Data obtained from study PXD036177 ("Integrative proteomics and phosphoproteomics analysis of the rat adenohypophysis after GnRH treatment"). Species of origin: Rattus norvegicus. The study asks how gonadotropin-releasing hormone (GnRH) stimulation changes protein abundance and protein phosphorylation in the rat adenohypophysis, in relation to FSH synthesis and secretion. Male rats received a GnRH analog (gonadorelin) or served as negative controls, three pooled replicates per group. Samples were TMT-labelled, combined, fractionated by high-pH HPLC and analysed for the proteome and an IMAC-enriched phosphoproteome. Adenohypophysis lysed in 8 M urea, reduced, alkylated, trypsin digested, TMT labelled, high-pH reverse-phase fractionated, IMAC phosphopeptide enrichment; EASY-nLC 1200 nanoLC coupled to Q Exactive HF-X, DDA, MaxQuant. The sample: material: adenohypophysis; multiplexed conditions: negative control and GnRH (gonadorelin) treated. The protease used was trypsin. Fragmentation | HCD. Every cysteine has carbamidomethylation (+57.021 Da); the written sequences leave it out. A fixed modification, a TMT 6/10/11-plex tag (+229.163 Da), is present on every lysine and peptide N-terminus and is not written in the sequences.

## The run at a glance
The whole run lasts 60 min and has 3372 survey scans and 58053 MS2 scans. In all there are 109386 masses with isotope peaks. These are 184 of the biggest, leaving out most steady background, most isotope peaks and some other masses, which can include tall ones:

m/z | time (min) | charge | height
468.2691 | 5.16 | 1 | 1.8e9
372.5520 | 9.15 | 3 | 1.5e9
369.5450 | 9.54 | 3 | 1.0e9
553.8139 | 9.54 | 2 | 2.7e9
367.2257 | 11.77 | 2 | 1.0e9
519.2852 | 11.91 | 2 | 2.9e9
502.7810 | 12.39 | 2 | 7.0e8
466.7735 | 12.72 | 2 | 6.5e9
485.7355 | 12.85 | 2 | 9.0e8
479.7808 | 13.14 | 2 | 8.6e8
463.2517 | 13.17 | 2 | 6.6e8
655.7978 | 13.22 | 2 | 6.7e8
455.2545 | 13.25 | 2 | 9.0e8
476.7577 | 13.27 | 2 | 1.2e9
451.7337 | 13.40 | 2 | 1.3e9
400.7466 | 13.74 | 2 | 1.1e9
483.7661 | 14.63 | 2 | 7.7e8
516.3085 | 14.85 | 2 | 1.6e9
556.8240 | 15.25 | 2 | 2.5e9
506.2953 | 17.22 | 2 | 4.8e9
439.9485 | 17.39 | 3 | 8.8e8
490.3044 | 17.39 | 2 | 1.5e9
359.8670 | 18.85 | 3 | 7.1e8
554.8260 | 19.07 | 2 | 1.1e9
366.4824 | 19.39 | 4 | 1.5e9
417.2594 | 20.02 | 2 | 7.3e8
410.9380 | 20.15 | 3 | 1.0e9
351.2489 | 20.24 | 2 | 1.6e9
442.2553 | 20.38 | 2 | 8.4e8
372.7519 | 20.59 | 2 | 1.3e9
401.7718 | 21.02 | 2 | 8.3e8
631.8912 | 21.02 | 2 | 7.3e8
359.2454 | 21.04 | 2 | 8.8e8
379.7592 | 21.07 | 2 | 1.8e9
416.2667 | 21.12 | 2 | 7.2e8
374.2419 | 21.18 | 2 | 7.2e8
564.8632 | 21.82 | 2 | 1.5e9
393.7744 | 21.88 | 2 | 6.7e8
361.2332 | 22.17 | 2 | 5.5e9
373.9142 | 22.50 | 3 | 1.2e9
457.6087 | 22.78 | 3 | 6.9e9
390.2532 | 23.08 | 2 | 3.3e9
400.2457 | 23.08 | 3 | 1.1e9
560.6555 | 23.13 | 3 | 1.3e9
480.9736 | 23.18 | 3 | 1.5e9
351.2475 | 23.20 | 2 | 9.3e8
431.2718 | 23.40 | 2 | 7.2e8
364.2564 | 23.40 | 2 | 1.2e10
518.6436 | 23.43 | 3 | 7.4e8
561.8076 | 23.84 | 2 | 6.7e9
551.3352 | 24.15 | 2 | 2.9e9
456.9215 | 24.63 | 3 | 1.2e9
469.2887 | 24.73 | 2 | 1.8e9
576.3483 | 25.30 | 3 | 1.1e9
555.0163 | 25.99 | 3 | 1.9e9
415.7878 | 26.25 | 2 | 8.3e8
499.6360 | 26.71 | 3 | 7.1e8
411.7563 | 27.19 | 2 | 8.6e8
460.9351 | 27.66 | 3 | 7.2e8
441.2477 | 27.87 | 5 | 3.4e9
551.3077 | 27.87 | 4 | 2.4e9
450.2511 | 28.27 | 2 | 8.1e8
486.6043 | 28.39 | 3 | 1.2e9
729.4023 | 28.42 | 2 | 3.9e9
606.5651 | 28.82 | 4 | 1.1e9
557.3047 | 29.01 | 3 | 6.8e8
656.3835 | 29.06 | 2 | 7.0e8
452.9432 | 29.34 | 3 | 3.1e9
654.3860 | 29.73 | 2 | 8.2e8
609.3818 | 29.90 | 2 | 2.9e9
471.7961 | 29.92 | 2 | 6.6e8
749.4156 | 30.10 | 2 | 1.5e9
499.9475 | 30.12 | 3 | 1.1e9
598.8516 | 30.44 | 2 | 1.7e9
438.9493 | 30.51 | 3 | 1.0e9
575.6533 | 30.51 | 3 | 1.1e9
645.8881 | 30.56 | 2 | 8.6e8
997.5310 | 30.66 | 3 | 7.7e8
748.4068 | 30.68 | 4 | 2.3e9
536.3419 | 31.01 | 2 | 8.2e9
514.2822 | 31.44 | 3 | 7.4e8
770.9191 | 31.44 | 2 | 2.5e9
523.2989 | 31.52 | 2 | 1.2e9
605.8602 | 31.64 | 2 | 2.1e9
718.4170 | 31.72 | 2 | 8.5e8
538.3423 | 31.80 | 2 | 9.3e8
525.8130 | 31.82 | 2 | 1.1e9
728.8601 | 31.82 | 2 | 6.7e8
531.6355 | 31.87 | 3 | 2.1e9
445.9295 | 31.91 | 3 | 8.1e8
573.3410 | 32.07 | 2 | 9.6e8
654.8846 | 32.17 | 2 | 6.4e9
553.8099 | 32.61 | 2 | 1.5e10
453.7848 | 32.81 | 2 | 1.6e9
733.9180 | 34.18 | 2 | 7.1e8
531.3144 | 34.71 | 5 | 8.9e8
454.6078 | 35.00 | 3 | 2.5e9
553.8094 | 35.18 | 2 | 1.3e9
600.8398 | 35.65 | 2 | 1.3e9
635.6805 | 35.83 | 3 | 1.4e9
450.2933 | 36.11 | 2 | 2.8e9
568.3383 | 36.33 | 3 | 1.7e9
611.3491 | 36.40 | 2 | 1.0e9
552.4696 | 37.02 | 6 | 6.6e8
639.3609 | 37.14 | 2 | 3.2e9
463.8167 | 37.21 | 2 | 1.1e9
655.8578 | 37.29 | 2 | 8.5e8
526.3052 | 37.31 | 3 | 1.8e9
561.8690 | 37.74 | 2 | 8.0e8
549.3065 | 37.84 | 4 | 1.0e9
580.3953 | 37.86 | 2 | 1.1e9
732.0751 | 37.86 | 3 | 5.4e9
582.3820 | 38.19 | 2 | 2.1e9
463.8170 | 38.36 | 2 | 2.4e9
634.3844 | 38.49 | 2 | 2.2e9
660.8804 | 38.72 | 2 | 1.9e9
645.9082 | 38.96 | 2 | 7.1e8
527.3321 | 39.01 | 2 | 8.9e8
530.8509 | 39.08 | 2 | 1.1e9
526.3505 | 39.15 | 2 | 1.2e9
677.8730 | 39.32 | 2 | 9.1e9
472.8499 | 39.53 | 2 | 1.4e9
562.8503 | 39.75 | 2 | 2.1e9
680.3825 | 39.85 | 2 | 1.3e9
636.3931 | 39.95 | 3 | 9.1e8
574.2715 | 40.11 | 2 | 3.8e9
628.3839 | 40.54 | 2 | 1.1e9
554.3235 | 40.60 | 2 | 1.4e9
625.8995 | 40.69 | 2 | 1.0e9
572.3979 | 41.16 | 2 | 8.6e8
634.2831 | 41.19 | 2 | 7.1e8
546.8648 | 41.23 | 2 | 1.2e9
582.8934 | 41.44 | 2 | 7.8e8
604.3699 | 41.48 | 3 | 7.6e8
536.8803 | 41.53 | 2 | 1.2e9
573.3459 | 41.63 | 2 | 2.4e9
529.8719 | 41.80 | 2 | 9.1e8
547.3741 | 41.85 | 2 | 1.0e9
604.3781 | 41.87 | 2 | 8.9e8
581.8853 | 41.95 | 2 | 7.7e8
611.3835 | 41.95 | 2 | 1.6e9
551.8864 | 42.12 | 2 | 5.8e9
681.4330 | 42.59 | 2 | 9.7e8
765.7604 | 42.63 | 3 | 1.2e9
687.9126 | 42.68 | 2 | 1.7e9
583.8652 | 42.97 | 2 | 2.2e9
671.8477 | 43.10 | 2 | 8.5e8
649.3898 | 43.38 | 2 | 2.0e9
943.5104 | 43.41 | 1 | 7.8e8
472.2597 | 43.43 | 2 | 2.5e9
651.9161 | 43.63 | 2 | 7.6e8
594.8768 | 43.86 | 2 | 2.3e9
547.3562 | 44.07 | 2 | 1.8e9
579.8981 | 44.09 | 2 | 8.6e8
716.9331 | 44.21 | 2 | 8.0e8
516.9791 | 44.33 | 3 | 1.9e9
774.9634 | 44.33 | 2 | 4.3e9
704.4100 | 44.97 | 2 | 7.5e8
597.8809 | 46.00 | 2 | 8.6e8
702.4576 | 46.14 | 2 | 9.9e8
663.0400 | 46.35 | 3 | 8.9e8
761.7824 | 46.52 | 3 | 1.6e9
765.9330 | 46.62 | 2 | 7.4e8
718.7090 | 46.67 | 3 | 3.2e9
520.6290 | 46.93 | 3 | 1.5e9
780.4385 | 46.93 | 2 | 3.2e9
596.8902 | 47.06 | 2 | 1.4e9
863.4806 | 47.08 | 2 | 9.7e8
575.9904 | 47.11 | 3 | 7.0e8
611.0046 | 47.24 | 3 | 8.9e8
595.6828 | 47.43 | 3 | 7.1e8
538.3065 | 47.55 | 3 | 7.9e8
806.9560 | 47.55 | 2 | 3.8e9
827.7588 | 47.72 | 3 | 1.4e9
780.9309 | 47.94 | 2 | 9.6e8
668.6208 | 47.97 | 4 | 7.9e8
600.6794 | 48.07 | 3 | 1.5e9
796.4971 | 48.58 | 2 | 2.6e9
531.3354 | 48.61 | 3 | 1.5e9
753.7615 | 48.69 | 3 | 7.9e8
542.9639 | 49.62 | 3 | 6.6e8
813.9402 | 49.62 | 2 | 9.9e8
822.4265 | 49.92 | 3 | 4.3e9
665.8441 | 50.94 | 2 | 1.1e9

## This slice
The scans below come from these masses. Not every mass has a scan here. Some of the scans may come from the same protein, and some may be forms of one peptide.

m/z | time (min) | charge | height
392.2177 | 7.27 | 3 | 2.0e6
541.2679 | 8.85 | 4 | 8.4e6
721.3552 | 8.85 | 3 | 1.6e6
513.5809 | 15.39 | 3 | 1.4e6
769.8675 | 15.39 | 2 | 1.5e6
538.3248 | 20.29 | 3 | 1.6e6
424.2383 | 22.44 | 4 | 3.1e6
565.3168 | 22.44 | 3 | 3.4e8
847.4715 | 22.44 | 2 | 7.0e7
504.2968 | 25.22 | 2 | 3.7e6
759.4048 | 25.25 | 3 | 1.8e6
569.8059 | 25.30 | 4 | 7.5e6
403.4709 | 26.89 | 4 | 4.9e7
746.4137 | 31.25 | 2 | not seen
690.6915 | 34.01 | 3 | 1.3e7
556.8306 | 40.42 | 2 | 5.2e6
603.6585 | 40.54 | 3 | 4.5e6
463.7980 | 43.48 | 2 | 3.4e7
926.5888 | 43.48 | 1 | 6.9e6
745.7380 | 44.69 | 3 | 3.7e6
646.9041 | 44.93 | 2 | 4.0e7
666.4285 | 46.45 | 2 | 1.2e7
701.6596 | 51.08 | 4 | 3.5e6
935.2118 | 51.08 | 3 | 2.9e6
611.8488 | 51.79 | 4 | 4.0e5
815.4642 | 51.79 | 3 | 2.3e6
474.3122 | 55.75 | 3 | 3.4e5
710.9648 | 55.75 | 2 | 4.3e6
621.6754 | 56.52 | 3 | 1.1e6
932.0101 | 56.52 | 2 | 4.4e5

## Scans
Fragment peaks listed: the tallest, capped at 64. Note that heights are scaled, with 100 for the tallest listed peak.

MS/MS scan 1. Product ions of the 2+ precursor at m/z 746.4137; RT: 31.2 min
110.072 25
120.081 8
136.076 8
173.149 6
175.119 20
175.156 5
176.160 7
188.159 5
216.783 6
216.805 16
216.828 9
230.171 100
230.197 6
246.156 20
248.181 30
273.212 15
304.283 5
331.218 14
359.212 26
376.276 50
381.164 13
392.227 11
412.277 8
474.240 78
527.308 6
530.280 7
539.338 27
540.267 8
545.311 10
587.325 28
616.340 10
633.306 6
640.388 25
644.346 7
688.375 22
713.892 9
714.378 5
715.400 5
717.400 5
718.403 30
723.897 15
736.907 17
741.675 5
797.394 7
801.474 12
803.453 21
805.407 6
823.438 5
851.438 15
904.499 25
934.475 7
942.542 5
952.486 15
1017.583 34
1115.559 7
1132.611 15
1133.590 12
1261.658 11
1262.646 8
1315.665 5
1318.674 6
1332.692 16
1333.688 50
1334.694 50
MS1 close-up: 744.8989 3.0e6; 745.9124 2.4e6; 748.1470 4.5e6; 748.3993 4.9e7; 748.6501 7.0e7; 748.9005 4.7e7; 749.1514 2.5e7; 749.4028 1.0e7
Matched peaks:
136.076	imm(Y)
230.171	tag ion
331.218	a1
359.212	b1
376.276	y1
474.240	b2
539.338	y2
587.325	b3
640.388	y3
688.375	b4
736.907	prec-H2O++
803.453	y4
823.438	a5
851.438	b5
904.499	y5
934.475	b6-H2O
952.486	b6
1017.583	y6
1132.611	y7
Candidate sequences:
1) EDITYTYK selected as M+1: near certain
Protein: Protein-glutamine gamma-glutamyltransferase 2 (Tgm2, Q9WVJ6)

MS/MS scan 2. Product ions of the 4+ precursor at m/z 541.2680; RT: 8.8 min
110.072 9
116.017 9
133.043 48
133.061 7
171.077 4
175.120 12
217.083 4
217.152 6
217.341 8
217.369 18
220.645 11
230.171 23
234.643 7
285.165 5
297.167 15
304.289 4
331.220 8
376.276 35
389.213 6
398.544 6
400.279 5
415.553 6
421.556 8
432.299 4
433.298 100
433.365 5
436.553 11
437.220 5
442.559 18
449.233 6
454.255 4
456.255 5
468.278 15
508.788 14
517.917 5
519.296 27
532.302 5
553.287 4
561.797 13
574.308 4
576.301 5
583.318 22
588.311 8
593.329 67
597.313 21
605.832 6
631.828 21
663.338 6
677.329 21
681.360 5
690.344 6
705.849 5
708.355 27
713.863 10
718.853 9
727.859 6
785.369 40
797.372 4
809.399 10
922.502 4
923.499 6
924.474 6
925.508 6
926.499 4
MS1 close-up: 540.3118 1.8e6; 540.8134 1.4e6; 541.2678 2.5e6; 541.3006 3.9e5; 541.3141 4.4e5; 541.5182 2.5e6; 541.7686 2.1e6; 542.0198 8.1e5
Matched peaks:
110.072	imm(H)
133.043	imm(C(cam))
217.083	int(TD)
217.152	y2++
230.171	tag ion
234.643	b2++
285.165	b3++
297.167	y3++
331.220	b1
376.276	y1
398.544	b9+++
433.298	y2
456.255	b6++
468.278	b2
553.287	b8-NH3++
561.797	b8++
576.301	y3-NH3
588.311	b9-H2O++
593.329	y3
597.313	b9++
677.329	b10++
690.344	y4-H2O
708.355	y4
718.853	b11-H2O++
727.859	b11++
785.369	b12++
797.372	y12++
809.399	y5
Candidate sequences:
1) THTGERPNACTDCGK: near certain
Protein: Zinc finger protein 787 (Zfp787, A6KS80)

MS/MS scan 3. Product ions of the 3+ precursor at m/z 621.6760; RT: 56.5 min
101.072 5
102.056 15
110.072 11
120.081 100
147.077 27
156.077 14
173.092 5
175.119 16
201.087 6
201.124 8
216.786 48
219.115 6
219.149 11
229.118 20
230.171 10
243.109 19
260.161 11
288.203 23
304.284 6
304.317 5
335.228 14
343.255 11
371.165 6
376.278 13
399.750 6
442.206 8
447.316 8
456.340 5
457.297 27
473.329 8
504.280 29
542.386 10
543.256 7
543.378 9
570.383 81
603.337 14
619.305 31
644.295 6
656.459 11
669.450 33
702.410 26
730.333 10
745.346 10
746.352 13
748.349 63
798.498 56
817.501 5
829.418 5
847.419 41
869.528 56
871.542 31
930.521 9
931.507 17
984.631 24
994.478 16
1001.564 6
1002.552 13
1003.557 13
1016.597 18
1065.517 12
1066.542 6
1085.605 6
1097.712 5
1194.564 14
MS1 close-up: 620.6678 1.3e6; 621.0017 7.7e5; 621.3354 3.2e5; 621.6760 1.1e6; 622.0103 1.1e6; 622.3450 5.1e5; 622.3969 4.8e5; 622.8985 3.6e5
Matched peaks:
102.056	imm(E)
120.081	imm(F)
173.092	int(EA-CO)
175.119	y1
201.087	int(EA)
201.124	int(VE-CO)
219.115	int(AF)
229.118	int(VE)
230.171	tag ion
288.203	y2
343.255	b1
457.297	b2
504.280	y4
542.386	a3
570.383	b3
619.305	y5
669.450	b4
730.333	y6-H2O
748.349	y6
798.498	b5
847.419	y7
869.528	b6
994.478	y8
1016.597	b7
1065.517	y9
1194.564	y10
Candidate sequences:
1) LNLVEAFVEDSELR: near certain
Protein: DNA mismatch repair protein Msh2 (Msh2, P54275)

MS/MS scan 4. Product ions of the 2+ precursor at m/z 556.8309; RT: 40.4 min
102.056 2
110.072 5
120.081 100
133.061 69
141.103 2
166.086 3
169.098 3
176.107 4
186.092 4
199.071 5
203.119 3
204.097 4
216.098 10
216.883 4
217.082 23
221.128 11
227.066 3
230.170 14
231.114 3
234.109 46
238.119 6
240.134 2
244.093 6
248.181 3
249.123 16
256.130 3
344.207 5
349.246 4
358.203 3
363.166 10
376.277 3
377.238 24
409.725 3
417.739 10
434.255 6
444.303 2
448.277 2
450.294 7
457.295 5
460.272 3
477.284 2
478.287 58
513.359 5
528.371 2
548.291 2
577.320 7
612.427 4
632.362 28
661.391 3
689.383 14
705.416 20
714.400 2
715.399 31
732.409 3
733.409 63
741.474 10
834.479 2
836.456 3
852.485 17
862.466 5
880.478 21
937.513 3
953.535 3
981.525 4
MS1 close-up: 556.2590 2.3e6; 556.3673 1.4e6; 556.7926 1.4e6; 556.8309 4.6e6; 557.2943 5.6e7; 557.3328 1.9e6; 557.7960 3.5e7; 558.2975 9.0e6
Matched peaks:
102.056	imm(E)
133.061	y1
204.097	y2
230.170	tag ion
513.359	b3
612.427	b4
741.474	b5
Candidate sequences:
1) GLLVEPAAN: toss-up
Protein: Protein-glutamine gamma-glutamyltransferase 2 (Tgm2, Q9WVJ6), if the peptide is right

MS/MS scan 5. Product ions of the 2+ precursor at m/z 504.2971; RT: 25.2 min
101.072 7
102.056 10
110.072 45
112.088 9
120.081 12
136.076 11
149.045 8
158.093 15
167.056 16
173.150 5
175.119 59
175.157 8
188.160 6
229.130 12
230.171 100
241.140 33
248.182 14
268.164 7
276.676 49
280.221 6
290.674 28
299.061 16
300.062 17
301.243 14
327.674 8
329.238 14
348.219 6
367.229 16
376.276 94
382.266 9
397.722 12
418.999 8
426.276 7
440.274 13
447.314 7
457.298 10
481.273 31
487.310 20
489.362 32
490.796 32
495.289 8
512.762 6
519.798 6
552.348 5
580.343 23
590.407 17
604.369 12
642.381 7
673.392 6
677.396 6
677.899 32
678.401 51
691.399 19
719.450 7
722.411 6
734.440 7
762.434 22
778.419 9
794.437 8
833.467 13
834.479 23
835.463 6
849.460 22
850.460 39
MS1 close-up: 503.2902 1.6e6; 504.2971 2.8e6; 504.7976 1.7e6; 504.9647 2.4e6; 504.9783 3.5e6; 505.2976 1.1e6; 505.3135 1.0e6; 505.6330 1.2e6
Matched peaks:
112.088	imm(R-NH3)
120.081	imm(F)
158.093	y1-NH3
175.119	y1
229.130	y2-NH3
230.171	tag ion
301.243	a1
329.238	b1
457.298	b3
495.289	prec-H2O++
604.369	b4
673.392	b5-H2O
691.399	b5
734.440	a6
762.434	b6
833.467	b7
Candidate sequences:
1) VGAFSAAR: near certain
Protein: Vitamin K-dependent protein S (Pros1, P53813)
Likely also present: HNVVDETLK [z=3] - y1 376.276, b2 481.273, y2 489.362, b3 580.343, y3 590.407, y4 719.450, b5 794.437, y5 834.479

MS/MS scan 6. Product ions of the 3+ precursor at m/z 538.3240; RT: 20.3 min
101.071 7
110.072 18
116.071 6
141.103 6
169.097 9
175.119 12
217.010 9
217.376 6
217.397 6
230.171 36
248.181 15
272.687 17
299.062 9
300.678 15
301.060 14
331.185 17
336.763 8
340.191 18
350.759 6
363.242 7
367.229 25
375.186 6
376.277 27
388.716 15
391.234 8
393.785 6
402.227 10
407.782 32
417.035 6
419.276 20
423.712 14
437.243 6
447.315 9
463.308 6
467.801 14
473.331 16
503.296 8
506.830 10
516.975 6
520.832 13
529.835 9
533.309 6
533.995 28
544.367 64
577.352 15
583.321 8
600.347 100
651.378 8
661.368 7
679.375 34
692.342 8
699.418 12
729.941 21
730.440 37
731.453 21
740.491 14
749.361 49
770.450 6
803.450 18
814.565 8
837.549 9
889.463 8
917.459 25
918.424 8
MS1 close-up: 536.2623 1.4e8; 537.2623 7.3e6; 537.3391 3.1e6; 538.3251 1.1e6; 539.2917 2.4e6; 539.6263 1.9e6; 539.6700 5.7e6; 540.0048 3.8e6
Matched peaks:
101.071	imm(Q)
110.072	imm(H)
230.171	tag ion
272.687	y3++
331.185	b4-H2O++
340.191	b4++
367.229	b1
376.277	y1
388.716	b5++
391.234	int(PPPV)
419.276	y6++
437.243	b6++
447.315	y2
467.801	y7++
533.309	b3-H2O
544.367	y3
651.378	a4
661.368	b4-H2O
679.375	b4
740.491	y5
837.549	y6
Candidate sequences:
1) HPSQPPPVPAK: near certain
Protein: SAM and SH3 domain containing 1 (Sash1, A0A8I6GLI1)

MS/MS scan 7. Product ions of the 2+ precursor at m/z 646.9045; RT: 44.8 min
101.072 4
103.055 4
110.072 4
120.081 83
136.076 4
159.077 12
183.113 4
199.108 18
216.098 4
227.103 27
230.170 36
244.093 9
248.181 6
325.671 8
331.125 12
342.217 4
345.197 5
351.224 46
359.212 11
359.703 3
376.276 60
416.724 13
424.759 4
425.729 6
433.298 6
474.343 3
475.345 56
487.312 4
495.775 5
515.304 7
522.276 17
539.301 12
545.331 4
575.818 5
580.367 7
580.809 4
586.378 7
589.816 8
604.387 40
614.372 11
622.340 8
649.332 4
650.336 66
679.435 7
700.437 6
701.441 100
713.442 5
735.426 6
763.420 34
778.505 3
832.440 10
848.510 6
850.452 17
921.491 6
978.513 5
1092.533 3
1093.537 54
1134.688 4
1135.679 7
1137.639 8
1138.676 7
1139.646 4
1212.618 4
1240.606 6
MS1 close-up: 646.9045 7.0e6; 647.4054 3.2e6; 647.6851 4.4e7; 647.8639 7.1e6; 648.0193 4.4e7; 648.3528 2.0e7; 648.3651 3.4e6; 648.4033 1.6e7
Matched peaks:
120.081	imm(F)
230.170	tag ion
345.197	b1
376.276	y1
433.298	y2
487.312	a3
515.304	b3
580.367	y3
586.378	a4
614.372	b4
679.435	y4
713.442	b5
778.505	y5
Candidate sequences:
1) DGLVVFGK: near certain
Protein: Secernin-1 (Scrn1, Q6AY84)
Likely also present: EYQISAGDFPEVK [z=3] - y2 475.345, b2 522.276, y3 604.387, b3 650.336, y4 701.441, b4 763.420, y5 848.510, b5 850.452, b6 921.491, b7 978.513, b8 1093.537, b9 1240.606

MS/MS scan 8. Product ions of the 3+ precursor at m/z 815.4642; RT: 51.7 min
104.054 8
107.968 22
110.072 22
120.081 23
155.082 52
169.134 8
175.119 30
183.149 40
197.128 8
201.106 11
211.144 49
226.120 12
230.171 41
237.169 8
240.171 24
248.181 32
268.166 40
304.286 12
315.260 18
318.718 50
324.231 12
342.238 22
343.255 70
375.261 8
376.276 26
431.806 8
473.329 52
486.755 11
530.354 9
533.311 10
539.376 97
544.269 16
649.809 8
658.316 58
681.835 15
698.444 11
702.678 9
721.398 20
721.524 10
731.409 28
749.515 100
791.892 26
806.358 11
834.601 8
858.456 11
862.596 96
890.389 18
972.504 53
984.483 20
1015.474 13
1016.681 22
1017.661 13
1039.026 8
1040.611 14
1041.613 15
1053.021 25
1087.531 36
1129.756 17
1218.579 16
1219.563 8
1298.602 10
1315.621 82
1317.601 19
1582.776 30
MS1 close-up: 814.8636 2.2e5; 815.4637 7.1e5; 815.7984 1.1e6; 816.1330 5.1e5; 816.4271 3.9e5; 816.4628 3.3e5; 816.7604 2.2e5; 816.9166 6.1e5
Matched peaks:
104.054	imm(M)
110.072	imm(H)
155.082	int(PG)
169.134	int(PV-CO)
175.119	y1
183.149	int(PI-CO)
197.128	int(PV)
211.144	int(PI)
230.171	tag ion
268.166	int(LPG)
315.260	a1
324.231	int(PIL)
343.255	b1
486.755	y8++
533.311	y4-NH3
539.376	b3
544.269	y9++
649.809	y11-NH3++
658.316	y11++
721.398	y6
749.515	b5
791.892	y14++
834.601	a6
858.456	y7
862.596	b6
972.504	y8
1016.681	b8
1087.531	y9
1129.756	b9
1218.579	y10
1298.602	y11-NH3
1315.621	y11
1582.776	y14
Candidate sequences:
1) IPVPILPGLPMN(deam)NHGNYIVR: near certain
Protein: Electron transfer flavoprotein-ubiquinone oxidoreductase, mitochondrial (Etfdh, Q6UPE1)

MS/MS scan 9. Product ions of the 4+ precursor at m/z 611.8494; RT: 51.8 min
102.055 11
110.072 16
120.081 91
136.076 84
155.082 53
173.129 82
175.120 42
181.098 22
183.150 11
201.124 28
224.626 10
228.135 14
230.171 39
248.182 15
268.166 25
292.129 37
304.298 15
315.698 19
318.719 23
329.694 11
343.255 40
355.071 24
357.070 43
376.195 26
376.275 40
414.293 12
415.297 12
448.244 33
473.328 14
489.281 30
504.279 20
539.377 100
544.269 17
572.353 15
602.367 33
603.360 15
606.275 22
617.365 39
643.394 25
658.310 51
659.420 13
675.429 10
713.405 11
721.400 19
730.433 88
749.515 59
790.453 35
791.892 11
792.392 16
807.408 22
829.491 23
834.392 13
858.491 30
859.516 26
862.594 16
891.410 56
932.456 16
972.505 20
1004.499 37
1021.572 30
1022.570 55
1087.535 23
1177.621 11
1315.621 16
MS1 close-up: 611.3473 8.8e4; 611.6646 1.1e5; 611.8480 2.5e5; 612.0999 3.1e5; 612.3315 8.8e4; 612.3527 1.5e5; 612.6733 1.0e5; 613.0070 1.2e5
Same neutral mass as scan 8, at another charge and at about the same time. Shared peaks include that scan's y1, y6, y8, y9, y9++, y11, y11++ and y14++.
Matched peaks:
110.072	imm(H)
136.076	imm(Y)
175.120	y1
230.171	tag ion
268.166	int(LPG)
343.255	b1
539.377	b3
544.269	y9++
658.310	y11++
721.400	y6
749.515	b5
791.892	y14++
792.392	y14++ M+1
862.594	b6
972.505	y8
1087.535	y9
1315.621	y11
Candidate sequences:
1) IPVPILPGLPMN(deam)NHGNYIVR: very likely
Protein: Electron transfer flavoprotein-ubiquinone oxidoreductase, mitochondrial (Etfdh, Q6UPE1)

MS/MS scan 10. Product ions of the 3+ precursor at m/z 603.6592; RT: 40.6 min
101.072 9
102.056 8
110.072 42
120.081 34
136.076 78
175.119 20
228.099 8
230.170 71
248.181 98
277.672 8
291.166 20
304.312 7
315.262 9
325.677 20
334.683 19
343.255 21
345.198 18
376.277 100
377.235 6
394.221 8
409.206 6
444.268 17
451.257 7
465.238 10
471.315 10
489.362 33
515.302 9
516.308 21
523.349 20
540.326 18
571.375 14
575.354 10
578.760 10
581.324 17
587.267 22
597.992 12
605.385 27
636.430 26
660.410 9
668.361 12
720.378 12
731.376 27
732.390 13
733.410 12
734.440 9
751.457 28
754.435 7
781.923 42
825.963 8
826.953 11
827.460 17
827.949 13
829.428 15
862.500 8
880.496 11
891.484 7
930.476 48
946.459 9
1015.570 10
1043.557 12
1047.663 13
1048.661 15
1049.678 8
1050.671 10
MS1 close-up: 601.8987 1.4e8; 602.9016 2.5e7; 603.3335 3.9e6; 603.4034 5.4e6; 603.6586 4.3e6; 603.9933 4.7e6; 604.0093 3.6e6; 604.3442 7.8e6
Matched peaks:
102.056	imm(E)
110.072	imm(H)
120.081	imm(F)
230.170	tag ion
291.166	b3++
325.677	b4-H2O++
334.683	b4++
345.198	b1
376.277	y1
444.268	b2
465.238	b6++
489.362	y2
578.760	b8-NH3++
581.324	b3
636.430	y3
668.361	b4
751.457	y4
880.496	y5
Candidate sequences:
1) DVHSFNEDFLK: near certain
Protein: RCG36843 (Naa16, A6HTY9)

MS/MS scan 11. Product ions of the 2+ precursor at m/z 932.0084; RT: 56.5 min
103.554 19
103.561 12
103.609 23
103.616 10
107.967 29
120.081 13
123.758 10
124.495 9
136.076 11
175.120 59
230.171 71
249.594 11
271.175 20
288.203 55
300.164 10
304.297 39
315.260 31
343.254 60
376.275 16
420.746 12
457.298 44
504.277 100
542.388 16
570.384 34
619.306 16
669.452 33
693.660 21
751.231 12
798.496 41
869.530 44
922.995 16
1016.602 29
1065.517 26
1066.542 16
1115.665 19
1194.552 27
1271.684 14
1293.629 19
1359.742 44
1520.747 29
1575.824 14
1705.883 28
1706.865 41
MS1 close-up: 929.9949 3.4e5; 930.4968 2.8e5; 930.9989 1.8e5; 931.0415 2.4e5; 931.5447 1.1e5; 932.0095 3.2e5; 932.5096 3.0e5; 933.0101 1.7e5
Same neutral mass as scan 3, at another charge and at about the same time. Recurring here: scan 3's b6, b7, y1, y2, y4, y5, y9 and y10.
Matched peaks:
120.081	imm(F)
175.120	y1
230.171	tag ion
271.175	y2-NH3
288.203	y2
315.260	a1
343.254	b1
457.298	b2
504.277	y4
542.388	a3
570.384	b3
619.306	y5
669.452	b4
798.496	b5
869.530	b6
922.995	prec-H2O++
1016.602	b7
1065.517	y9
1115.665	b8
1194.552	y10
1293.629	y11
1359.742	b10
1520.747	y13
1575.824	b12
Candidate sequences:
1) LNLVEAFVEDSELR: near certain
Protein: DNA mismatch repair protein Msh2 (Msh2, P54275)

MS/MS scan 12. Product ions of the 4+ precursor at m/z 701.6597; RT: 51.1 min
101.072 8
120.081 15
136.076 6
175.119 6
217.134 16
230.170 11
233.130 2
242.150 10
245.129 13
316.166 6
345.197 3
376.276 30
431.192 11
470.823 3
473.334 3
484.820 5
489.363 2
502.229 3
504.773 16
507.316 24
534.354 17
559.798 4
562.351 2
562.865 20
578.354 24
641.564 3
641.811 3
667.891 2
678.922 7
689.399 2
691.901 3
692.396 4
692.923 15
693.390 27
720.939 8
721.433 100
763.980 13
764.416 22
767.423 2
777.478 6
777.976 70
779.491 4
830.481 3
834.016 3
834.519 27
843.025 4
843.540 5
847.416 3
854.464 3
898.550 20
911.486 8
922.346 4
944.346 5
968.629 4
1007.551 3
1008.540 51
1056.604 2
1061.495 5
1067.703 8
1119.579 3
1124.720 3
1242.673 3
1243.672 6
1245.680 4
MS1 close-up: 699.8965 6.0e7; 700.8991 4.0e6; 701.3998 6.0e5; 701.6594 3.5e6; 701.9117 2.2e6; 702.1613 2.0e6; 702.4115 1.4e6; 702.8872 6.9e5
Matched peaks:
101.072	imm(Q)
120.081	imm(F)
136.076	imm(Y)
217.134	int(PF-CO)
230.170	tag ion
242.150	int(LQ)
245.129	int(PF)
316.166	int(PFA)
376.276	y1
431.192	int(PFAD)
484.820	b5++
502.229	int(PFADA)
504.773	y7++
507.316	y2
534.354	b6++
559.798	y8-H2O++
562.865	b7++
578.354	y3
692.923	b9++
721.433	b10++
764.416	y5
777.976	b11++
834.519	b12++
898.550	b13++
911.486	y6
968.629	b5
1008.540	y7
1067.703	b6
1119.579	y8-NH3
1124.720	b7
Candidate sequences:
1) KGPNIVGPYGILQPFADAMK: near certain
Protein: NADH-ubiquinone oxidoreductase chain 1 (Mt-nd1, P03889)

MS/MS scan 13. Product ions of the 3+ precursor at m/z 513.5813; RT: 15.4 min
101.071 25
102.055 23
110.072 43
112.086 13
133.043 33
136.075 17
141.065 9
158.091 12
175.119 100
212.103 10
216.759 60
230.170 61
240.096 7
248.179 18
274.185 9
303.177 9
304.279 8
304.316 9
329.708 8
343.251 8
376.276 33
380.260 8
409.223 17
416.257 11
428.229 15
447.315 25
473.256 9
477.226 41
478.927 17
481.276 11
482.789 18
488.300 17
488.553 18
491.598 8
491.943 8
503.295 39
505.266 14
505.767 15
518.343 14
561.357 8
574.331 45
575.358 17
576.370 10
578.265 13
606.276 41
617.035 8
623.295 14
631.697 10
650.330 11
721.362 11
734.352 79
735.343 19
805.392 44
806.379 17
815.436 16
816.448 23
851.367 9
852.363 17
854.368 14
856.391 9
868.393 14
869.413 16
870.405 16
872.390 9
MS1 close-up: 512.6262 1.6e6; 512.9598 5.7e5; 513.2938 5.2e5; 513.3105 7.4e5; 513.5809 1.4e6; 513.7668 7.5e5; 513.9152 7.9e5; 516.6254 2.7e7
Matched peaks:
101.071	imm(Q)
102.055	imm(E)
112.086	imm(R-NH3)
133.043	imm(C(cam))
158.091	y1-NH3
175.119	y1
230.170	tag ion
303.177	y2
416.257	y3
477.226	b2
503.295	y4
574.331	y5
606.276	b3
734.352	y6
805.392	y7
Candidate sequences:
1) SCEQACASLQR: near certain
Protein: Helicase with zinc finger (Helz, A0A8I6AMR5)

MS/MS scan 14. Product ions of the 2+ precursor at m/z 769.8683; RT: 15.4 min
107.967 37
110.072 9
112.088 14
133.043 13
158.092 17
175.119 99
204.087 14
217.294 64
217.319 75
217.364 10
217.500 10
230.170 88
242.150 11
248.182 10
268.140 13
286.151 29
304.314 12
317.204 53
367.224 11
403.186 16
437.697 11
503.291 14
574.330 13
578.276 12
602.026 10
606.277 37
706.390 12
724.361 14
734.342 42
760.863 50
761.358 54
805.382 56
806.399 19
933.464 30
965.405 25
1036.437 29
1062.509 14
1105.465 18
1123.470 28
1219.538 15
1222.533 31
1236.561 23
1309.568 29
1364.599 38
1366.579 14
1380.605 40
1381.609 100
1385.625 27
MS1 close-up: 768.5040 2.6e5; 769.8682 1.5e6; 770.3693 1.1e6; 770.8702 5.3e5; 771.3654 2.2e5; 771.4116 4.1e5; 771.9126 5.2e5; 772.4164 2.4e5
The same neutral mass as scan 13, in a different charge state and at about the same time. The peaks in common include scan 13's b3, y1, y4 and y5.
Matched peaks:
112.088	imm(R-NH3)
133.043	imm(C(cam))
158.092	y1-NH3
175.119	y1
230.170	tag ion
242.150	int(LQ)
286.151	y2-NH3
317.204	b1
503.291	y4
574.330	y5
578.276	a3
606.277	b3
734.342	b4
760.863	prec-H2O++
761.358	prec-NH3++
805.382	b5
933.464	y8
965.405	b6
1036.437	b7
1062.509	y9
1105.465	b8-H2O
1123.470	b8
1219.538	b9-NH3
1222.533	y10
1236.561	b9
1364.599	b10
Candidate sequences:
1) SCEQACASLQR: near certain
Protein: Helicase with zinc finger (Helz, A0A8I6AMR5)

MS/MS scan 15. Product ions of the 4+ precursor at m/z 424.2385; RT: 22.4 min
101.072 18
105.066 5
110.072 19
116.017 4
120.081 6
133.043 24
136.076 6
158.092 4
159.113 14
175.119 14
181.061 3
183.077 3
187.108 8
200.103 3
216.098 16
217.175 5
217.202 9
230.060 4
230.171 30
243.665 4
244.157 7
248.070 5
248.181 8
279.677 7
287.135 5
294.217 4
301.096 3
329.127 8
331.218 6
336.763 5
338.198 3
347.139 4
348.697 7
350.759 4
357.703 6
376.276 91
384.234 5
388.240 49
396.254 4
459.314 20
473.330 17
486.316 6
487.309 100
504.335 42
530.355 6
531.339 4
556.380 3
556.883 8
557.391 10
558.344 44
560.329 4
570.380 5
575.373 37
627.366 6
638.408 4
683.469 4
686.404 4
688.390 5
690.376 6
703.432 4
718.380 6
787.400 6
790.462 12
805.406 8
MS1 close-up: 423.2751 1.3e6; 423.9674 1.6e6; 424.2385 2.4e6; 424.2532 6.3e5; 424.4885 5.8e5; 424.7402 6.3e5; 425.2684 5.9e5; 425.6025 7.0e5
Matched peaks:
101.072	imm(Q)
133.043	imm(C(cam))
159.113	int(SV-CO)
187.108	int(SV)
200.103	int(QA)
216.098	int(SQ)
230.060	int(CS-H2O)
230.171	tag ion
244.157	y2-NH3++
248.070	int(CS)
279.677	y3-NH3++
287.135	int(SQA)
329.127	int(CSV-H2O)
331.218	b1
347.139	int(CSV)
376.276	y1
388.240	b2
459.314	a3
487.309	b3
504.335	y2
530.355	a4
558.344	b4
575.373	y3
686.404	y4-NH3
703.432	y4
718.380	b5
787.400	b6-H2O
790.462	y5
805.406	b6
Candidate sequences:
1) TGVACSVSQAQK: near certain
Protein: Large ribosomal subunit protein uL6 (Rpl9, P17077)

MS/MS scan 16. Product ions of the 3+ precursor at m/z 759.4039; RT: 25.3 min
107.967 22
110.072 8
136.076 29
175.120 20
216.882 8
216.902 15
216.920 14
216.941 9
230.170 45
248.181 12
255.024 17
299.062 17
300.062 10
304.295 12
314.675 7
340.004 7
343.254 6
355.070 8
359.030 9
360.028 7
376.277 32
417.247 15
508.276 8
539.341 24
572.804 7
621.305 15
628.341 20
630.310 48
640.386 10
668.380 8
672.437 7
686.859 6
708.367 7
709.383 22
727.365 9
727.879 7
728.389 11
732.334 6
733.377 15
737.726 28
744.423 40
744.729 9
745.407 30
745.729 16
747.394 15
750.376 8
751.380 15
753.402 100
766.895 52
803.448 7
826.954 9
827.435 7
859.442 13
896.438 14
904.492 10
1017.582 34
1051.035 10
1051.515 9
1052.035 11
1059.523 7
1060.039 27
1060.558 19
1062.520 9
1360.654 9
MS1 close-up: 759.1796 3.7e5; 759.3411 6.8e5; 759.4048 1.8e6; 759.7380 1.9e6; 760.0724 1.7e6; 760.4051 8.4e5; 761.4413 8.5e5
Matched peaks:
136.076	imm(Y)
230.170	tag ion
376.277	y1
508.276	b7++
539.341	y2
572.804	b8++
621.305	b9-H2O++
630.310	b9++
640.386	y3
686.859	b10++
709.383	y9++
744.423	b5
753.402	prec-H2O+++
766.895	y10++
803.448	y4
859.442	b6
904.492	y5
1017.582	y6
Candidate sequences:
1) SVGRDDREDITYTYK: near certain
Protein: Protein-glutamine gamma-glutamyltransferase 2 (Tgm2, Q9WVJ6)

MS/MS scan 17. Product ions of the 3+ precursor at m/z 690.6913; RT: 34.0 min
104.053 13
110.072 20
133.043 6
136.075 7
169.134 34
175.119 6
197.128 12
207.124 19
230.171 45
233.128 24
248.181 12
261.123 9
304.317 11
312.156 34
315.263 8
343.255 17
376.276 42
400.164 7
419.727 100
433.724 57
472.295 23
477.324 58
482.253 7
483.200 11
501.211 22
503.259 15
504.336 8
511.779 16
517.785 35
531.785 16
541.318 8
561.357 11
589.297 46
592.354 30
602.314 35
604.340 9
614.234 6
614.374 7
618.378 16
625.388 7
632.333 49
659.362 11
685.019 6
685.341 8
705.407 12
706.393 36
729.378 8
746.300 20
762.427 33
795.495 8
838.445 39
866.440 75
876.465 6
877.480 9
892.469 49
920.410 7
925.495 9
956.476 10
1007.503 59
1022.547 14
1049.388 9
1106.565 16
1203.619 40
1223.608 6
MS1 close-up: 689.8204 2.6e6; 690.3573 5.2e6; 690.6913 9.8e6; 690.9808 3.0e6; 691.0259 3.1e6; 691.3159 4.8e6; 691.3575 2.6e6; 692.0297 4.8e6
Matched peaks:
110.072	imm(H)
133.043	imm(C(cam))
169.134	int(PV-CO)
197.128	int(PV)
230.171	tag ion
312.156	int(PVD)
315.263	a1
343.255	b1
376.276	y1
433.724	b5++
472.295	b2
477.324	y2
482.253	b6++
531.785	b7++
589.297	b8++
592.354	y3
602.314	y8++
604.340	a3
632.333	b3
706.393	y4
729.378	b4
838.445	a5
866.440	b5
892.469	y5
1007.503	y6
1106.565	y7
1203.619	y8
Candidate sequences:
1) IECPHPVDWNDTK selected as M+1: near certain
Protein: ATP-dependent DNA/RNA helicase DHX36 (Dhx36, D4A2Z8)

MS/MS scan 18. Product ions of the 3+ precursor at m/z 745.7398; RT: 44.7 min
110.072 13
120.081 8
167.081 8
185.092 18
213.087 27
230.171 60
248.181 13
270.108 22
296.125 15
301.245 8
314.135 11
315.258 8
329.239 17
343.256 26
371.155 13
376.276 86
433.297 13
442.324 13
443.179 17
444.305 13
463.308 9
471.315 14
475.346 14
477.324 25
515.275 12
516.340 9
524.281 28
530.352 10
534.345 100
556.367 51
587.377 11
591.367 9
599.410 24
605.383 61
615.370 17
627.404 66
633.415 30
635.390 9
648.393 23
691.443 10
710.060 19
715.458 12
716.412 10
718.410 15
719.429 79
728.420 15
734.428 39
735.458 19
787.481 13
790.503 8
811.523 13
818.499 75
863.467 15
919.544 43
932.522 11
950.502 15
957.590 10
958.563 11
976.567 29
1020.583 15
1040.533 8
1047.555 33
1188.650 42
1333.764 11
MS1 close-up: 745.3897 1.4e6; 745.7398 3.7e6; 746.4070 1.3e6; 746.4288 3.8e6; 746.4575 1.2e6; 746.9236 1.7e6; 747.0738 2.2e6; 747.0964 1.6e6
Matched peaks:
120.081	imm(F)
167.081	int(PS-H2O)
185.092	int(PS)
213.087	int(PD)
230.171	tag ion
270.108	int(GPD)
296.125	int(PSE-H2O)
314.135	int(PSE)
315.258	a1
343.256	b1
371.155	int(TGPD)
376.276	y1
443.179	int(PSEE)
444.305	b2
477.324	y2
515.275	y8-H2O++
516.340	y3-H2O
524.281	y8++
534.345	y3
587.377	y4-H2O
591.367	b3
605.383	y4
648.393	b4
716.412	y5-H2O
719.429	b5
734.428	y5
790.503	a6
818.499	b6
863.467	y6
919.544	b7
950.502	y7
958.563	b8-H2O
976.567	b8
1047.555	y8
1188.650	b10
Candidate sequences:
1) LTFGAVTGPDPSEEAGTK: near certain
Protein: Protein-glutamine gamma-glutamyltransferase 2 (Tgm2, Q9WVJ6)

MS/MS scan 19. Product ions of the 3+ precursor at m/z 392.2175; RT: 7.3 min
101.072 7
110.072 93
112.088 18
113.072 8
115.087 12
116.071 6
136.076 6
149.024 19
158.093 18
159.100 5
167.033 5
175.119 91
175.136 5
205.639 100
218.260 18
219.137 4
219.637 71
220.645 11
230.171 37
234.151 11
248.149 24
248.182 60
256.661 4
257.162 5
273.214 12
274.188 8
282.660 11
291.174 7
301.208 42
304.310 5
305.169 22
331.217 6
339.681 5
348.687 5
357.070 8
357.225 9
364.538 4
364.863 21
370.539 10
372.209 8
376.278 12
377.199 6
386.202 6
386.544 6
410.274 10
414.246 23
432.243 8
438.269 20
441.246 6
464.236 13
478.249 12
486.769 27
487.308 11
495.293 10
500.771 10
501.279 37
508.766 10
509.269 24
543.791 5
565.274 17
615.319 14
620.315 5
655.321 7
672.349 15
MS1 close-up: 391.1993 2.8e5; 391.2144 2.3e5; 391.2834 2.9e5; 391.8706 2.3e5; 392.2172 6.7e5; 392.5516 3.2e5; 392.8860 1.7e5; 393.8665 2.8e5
Matched peaks:
101.072	imm(Q)
110.072	imm(H)
112.088	imm(R-NH3)
158.093	y1-NH3
175.119	y1
230.171	tag ion
248.149	b2++
305.169	b4++
386.544	prec-NH3+++
495.293	b2
500.771	b7++
Candidate sequences:
1) HQGGLFMR: likely
Protein: Cytidine monophosphate-N-acetylneuraminic acid hydroxylase (Cmah, F1LNX8), if the peptide is right

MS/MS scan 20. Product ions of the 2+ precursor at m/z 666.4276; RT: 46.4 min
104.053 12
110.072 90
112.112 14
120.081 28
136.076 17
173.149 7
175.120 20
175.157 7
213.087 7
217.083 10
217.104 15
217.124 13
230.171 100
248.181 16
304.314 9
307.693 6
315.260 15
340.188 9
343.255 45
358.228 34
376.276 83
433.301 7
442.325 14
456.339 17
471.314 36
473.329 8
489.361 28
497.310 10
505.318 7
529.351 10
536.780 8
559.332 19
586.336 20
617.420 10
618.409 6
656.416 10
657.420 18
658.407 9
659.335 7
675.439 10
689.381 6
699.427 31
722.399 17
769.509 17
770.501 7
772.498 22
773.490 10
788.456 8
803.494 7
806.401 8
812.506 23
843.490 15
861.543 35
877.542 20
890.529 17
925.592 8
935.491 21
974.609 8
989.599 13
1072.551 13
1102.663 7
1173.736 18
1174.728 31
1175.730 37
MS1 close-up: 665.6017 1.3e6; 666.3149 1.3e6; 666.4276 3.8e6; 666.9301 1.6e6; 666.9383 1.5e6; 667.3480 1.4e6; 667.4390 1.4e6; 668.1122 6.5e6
Matched peaks:
230.171	tag ion
315.260	a1
343.255	b1
376.276	y1
442.325	b2
489.361	y2
529.351	b3
657.420	b4
658.407	y3-NH3
675.439	y3
803.494	y4
843.490	b5
890.529	y5
989.599	y6
Candidate sequences:
1) LVSQWIK: near certain
Protein: DNA mismatch repair protein Msh2 (Msh2, P54275)
Likely also present: DQLLLLHNQLLYER [z=3] - y1 175.120, b3 586.336, b4 699.427, b5 812.506, b6 925.592, y7 935.491, y8 1072.551

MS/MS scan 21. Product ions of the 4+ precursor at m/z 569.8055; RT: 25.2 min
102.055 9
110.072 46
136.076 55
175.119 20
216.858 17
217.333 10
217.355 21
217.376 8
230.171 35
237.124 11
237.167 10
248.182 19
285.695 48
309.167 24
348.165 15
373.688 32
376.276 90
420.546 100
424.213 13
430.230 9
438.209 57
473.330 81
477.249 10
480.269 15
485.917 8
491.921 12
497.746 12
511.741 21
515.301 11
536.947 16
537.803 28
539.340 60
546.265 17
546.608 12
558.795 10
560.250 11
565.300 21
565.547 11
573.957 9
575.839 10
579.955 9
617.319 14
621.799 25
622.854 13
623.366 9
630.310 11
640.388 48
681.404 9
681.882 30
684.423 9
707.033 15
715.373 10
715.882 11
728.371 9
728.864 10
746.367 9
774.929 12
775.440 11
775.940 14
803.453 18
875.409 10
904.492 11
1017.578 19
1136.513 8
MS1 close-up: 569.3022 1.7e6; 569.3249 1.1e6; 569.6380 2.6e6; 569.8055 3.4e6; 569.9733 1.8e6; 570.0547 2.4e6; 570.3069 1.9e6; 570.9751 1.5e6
Same neutral mass as scan 16, at another charge and at about the same time. The peaks in common include that scan's b9++, y1, y2, y3, y4, y5 and y6.
Matched peaks:
102.055	imm(E)
136.076	imm(Y)
230.171	tag ion
376.276	y1
420.546	b9+++
430.230	b6++
491.921	b11+++
539.340	y2
546.265	b12+++
565.300	prec-H2O++++
565.547	prec-NH3++++
579.955	b13+++
621.799	b9-NH3++
623.366	y3-NH3
630.310	b9++
640.388	y3
728.371	b11-H2O++
728.864	b11-NH3++
803.453	y4
904.492	y5
1017.578	y6
Candidate sequences:
1) SVGRDDREDITYTYK: near certain
Protein: Protein-glutamine gamma-glutamyltransferase 2 (Tgm2, Q9WVJ6)

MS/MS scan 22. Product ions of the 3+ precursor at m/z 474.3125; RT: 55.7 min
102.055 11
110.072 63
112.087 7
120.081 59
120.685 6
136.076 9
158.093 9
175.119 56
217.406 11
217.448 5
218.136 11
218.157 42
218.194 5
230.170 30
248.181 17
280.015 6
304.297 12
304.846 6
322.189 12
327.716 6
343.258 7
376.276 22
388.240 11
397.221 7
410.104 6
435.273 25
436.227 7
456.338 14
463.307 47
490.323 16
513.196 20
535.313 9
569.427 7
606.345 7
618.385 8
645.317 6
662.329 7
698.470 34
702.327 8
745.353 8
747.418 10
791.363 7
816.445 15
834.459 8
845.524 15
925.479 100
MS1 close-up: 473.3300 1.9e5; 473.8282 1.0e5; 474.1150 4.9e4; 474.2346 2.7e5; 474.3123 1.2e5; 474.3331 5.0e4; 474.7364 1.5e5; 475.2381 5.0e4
Matched peaks:
102.055	imm(E)
120.081	imm(F)
230.170	tag ion
343.258	b1
376.276	y1
456.338	b2
463.307	y2
569.427	b3
698.470	b4
845.524	b5
Candidate sequences:
1) IILEFLSK: near certain
Protein: DNA mismatch repair protein Msh2 (Msh2, P54275)

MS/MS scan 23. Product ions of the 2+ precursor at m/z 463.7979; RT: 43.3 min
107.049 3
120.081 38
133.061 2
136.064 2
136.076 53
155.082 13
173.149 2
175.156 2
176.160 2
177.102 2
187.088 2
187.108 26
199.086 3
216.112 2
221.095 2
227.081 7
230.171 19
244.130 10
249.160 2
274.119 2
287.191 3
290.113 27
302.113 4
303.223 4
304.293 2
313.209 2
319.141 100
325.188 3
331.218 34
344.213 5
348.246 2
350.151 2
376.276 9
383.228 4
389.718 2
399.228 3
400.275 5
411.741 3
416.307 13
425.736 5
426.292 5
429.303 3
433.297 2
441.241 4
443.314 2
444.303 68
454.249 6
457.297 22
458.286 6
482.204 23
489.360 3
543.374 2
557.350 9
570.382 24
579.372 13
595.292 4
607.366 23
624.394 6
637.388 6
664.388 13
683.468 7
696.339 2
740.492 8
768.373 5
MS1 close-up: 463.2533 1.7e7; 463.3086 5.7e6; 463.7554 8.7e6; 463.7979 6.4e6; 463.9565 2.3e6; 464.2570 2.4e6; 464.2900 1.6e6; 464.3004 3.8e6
Matched peaks:
187.108	y2
230.171	tag ion
244.130	y3
344.213	b1
429.303	a2
457.297	b2
570.382	b3
683.468	b4
740.492	b5
Candidate sequences:
1) NIIIGPA: very likely
Protein: Protein-glutamine gamma-glutamyltransferase 2 (Tgm2, Q9WVJ6)

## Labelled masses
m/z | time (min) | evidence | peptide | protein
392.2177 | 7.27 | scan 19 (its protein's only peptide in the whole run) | HQGGLFMR (uncertain) | Cmah, if the peptide is right (rests on one peptide)
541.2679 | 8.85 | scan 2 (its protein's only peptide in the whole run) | THTGERPNACTDCGK | Zfp787 (rests on one peptide)
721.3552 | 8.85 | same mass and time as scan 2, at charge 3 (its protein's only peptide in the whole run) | THTGERPNACTDCGK | Zfp787 (rests on one peptide)
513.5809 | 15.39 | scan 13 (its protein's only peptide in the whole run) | SCEQACASLQR | Helz (rests on one peptide)
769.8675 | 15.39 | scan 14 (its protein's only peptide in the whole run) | SCEQACASLQR | Helz (rests on one peptide)
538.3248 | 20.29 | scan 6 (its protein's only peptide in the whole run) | HPSQPPPVPAK | Sash1 (rests on one peptide)
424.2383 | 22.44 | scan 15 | TGVACSVSQAQK | Rpl9
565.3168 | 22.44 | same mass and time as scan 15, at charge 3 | TGVACSVSQAQK | Rpl9
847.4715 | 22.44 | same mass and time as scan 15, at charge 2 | TGVACSVSQAQK | Rpl9
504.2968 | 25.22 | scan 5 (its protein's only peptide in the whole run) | VGAFSAAR | Pros1 (rests on one peptide)
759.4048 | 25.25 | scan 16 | SVGRDDREDITYTYK | Tgm2
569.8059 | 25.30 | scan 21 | SVGRDDREDITYTYK | Tgm2
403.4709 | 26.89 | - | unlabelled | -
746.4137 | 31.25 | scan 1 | EDITYTYK selected as M+1 | Tgm2
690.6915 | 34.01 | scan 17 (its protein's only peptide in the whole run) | IECPHPVDWNDTK selected as M+1 | Dhx36 (rests on one peptide)
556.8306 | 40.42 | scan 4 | GLLVEPAAN (only a guess) | Tgm2, if the peptide is right
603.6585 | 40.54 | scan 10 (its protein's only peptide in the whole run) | DVHSFNEDFLK | Naa16 (rests on one peptide)
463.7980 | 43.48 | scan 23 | NIIIGPA | Tgm2
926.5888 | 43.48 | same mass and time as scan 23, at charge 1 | NIIIGPA | Tgm2
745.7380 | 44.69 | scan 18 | LTFGAVTGPDPSEEAGTK | Tgm2
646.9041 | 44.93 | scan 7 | DGLVVFGK | Scrn1
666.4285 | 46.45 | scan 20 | LVSQWIK | Msh2
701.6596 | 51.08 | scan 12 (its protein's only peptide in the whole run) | KGPNIVGPYGILQPFADAMK | Mt-nd1 (rests on one peptide)
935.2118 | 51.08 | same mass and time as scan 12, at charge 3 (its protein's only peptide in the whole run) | KGPNIVGPYGILQPFADAMK | Mt-nd1 (rests on one peptide)
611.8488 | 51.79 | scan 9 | IPVPILPGLPMN(deam)NHGNYIVR | Etfdh
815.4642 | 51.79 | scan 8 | IPVPILPGLPMN(deam)NHGNYIVR | Etfdh
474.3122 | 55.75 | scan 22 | IILEFLSK | Msh2
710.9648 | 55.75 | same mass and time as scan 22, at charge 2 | IILEFLSK | Msh2
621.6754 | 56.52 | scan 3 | LNLVEAFVEDSELR | Msh2
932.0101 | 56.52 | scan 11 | LNLVEAFVEDSELR | Msh2

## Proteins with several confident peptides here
- Scans 1, 16, 18, 21 and 23: 4 peptides of Protein-glutamine gamma-glutamyltransferase 2 (Tgm2, Q9WVJ6). These scans cover residues 57-74, 430-444 and 680-686 of its 686 residues. Scan 4 may belong here too.
- Scans 3, 11, 20 and 22: 3 peptides of DNA mismatch repair protein Msh2 (Msh2, P54275). These scans cover residues 341-347, 360-373 and 883-890 of its 933 residues.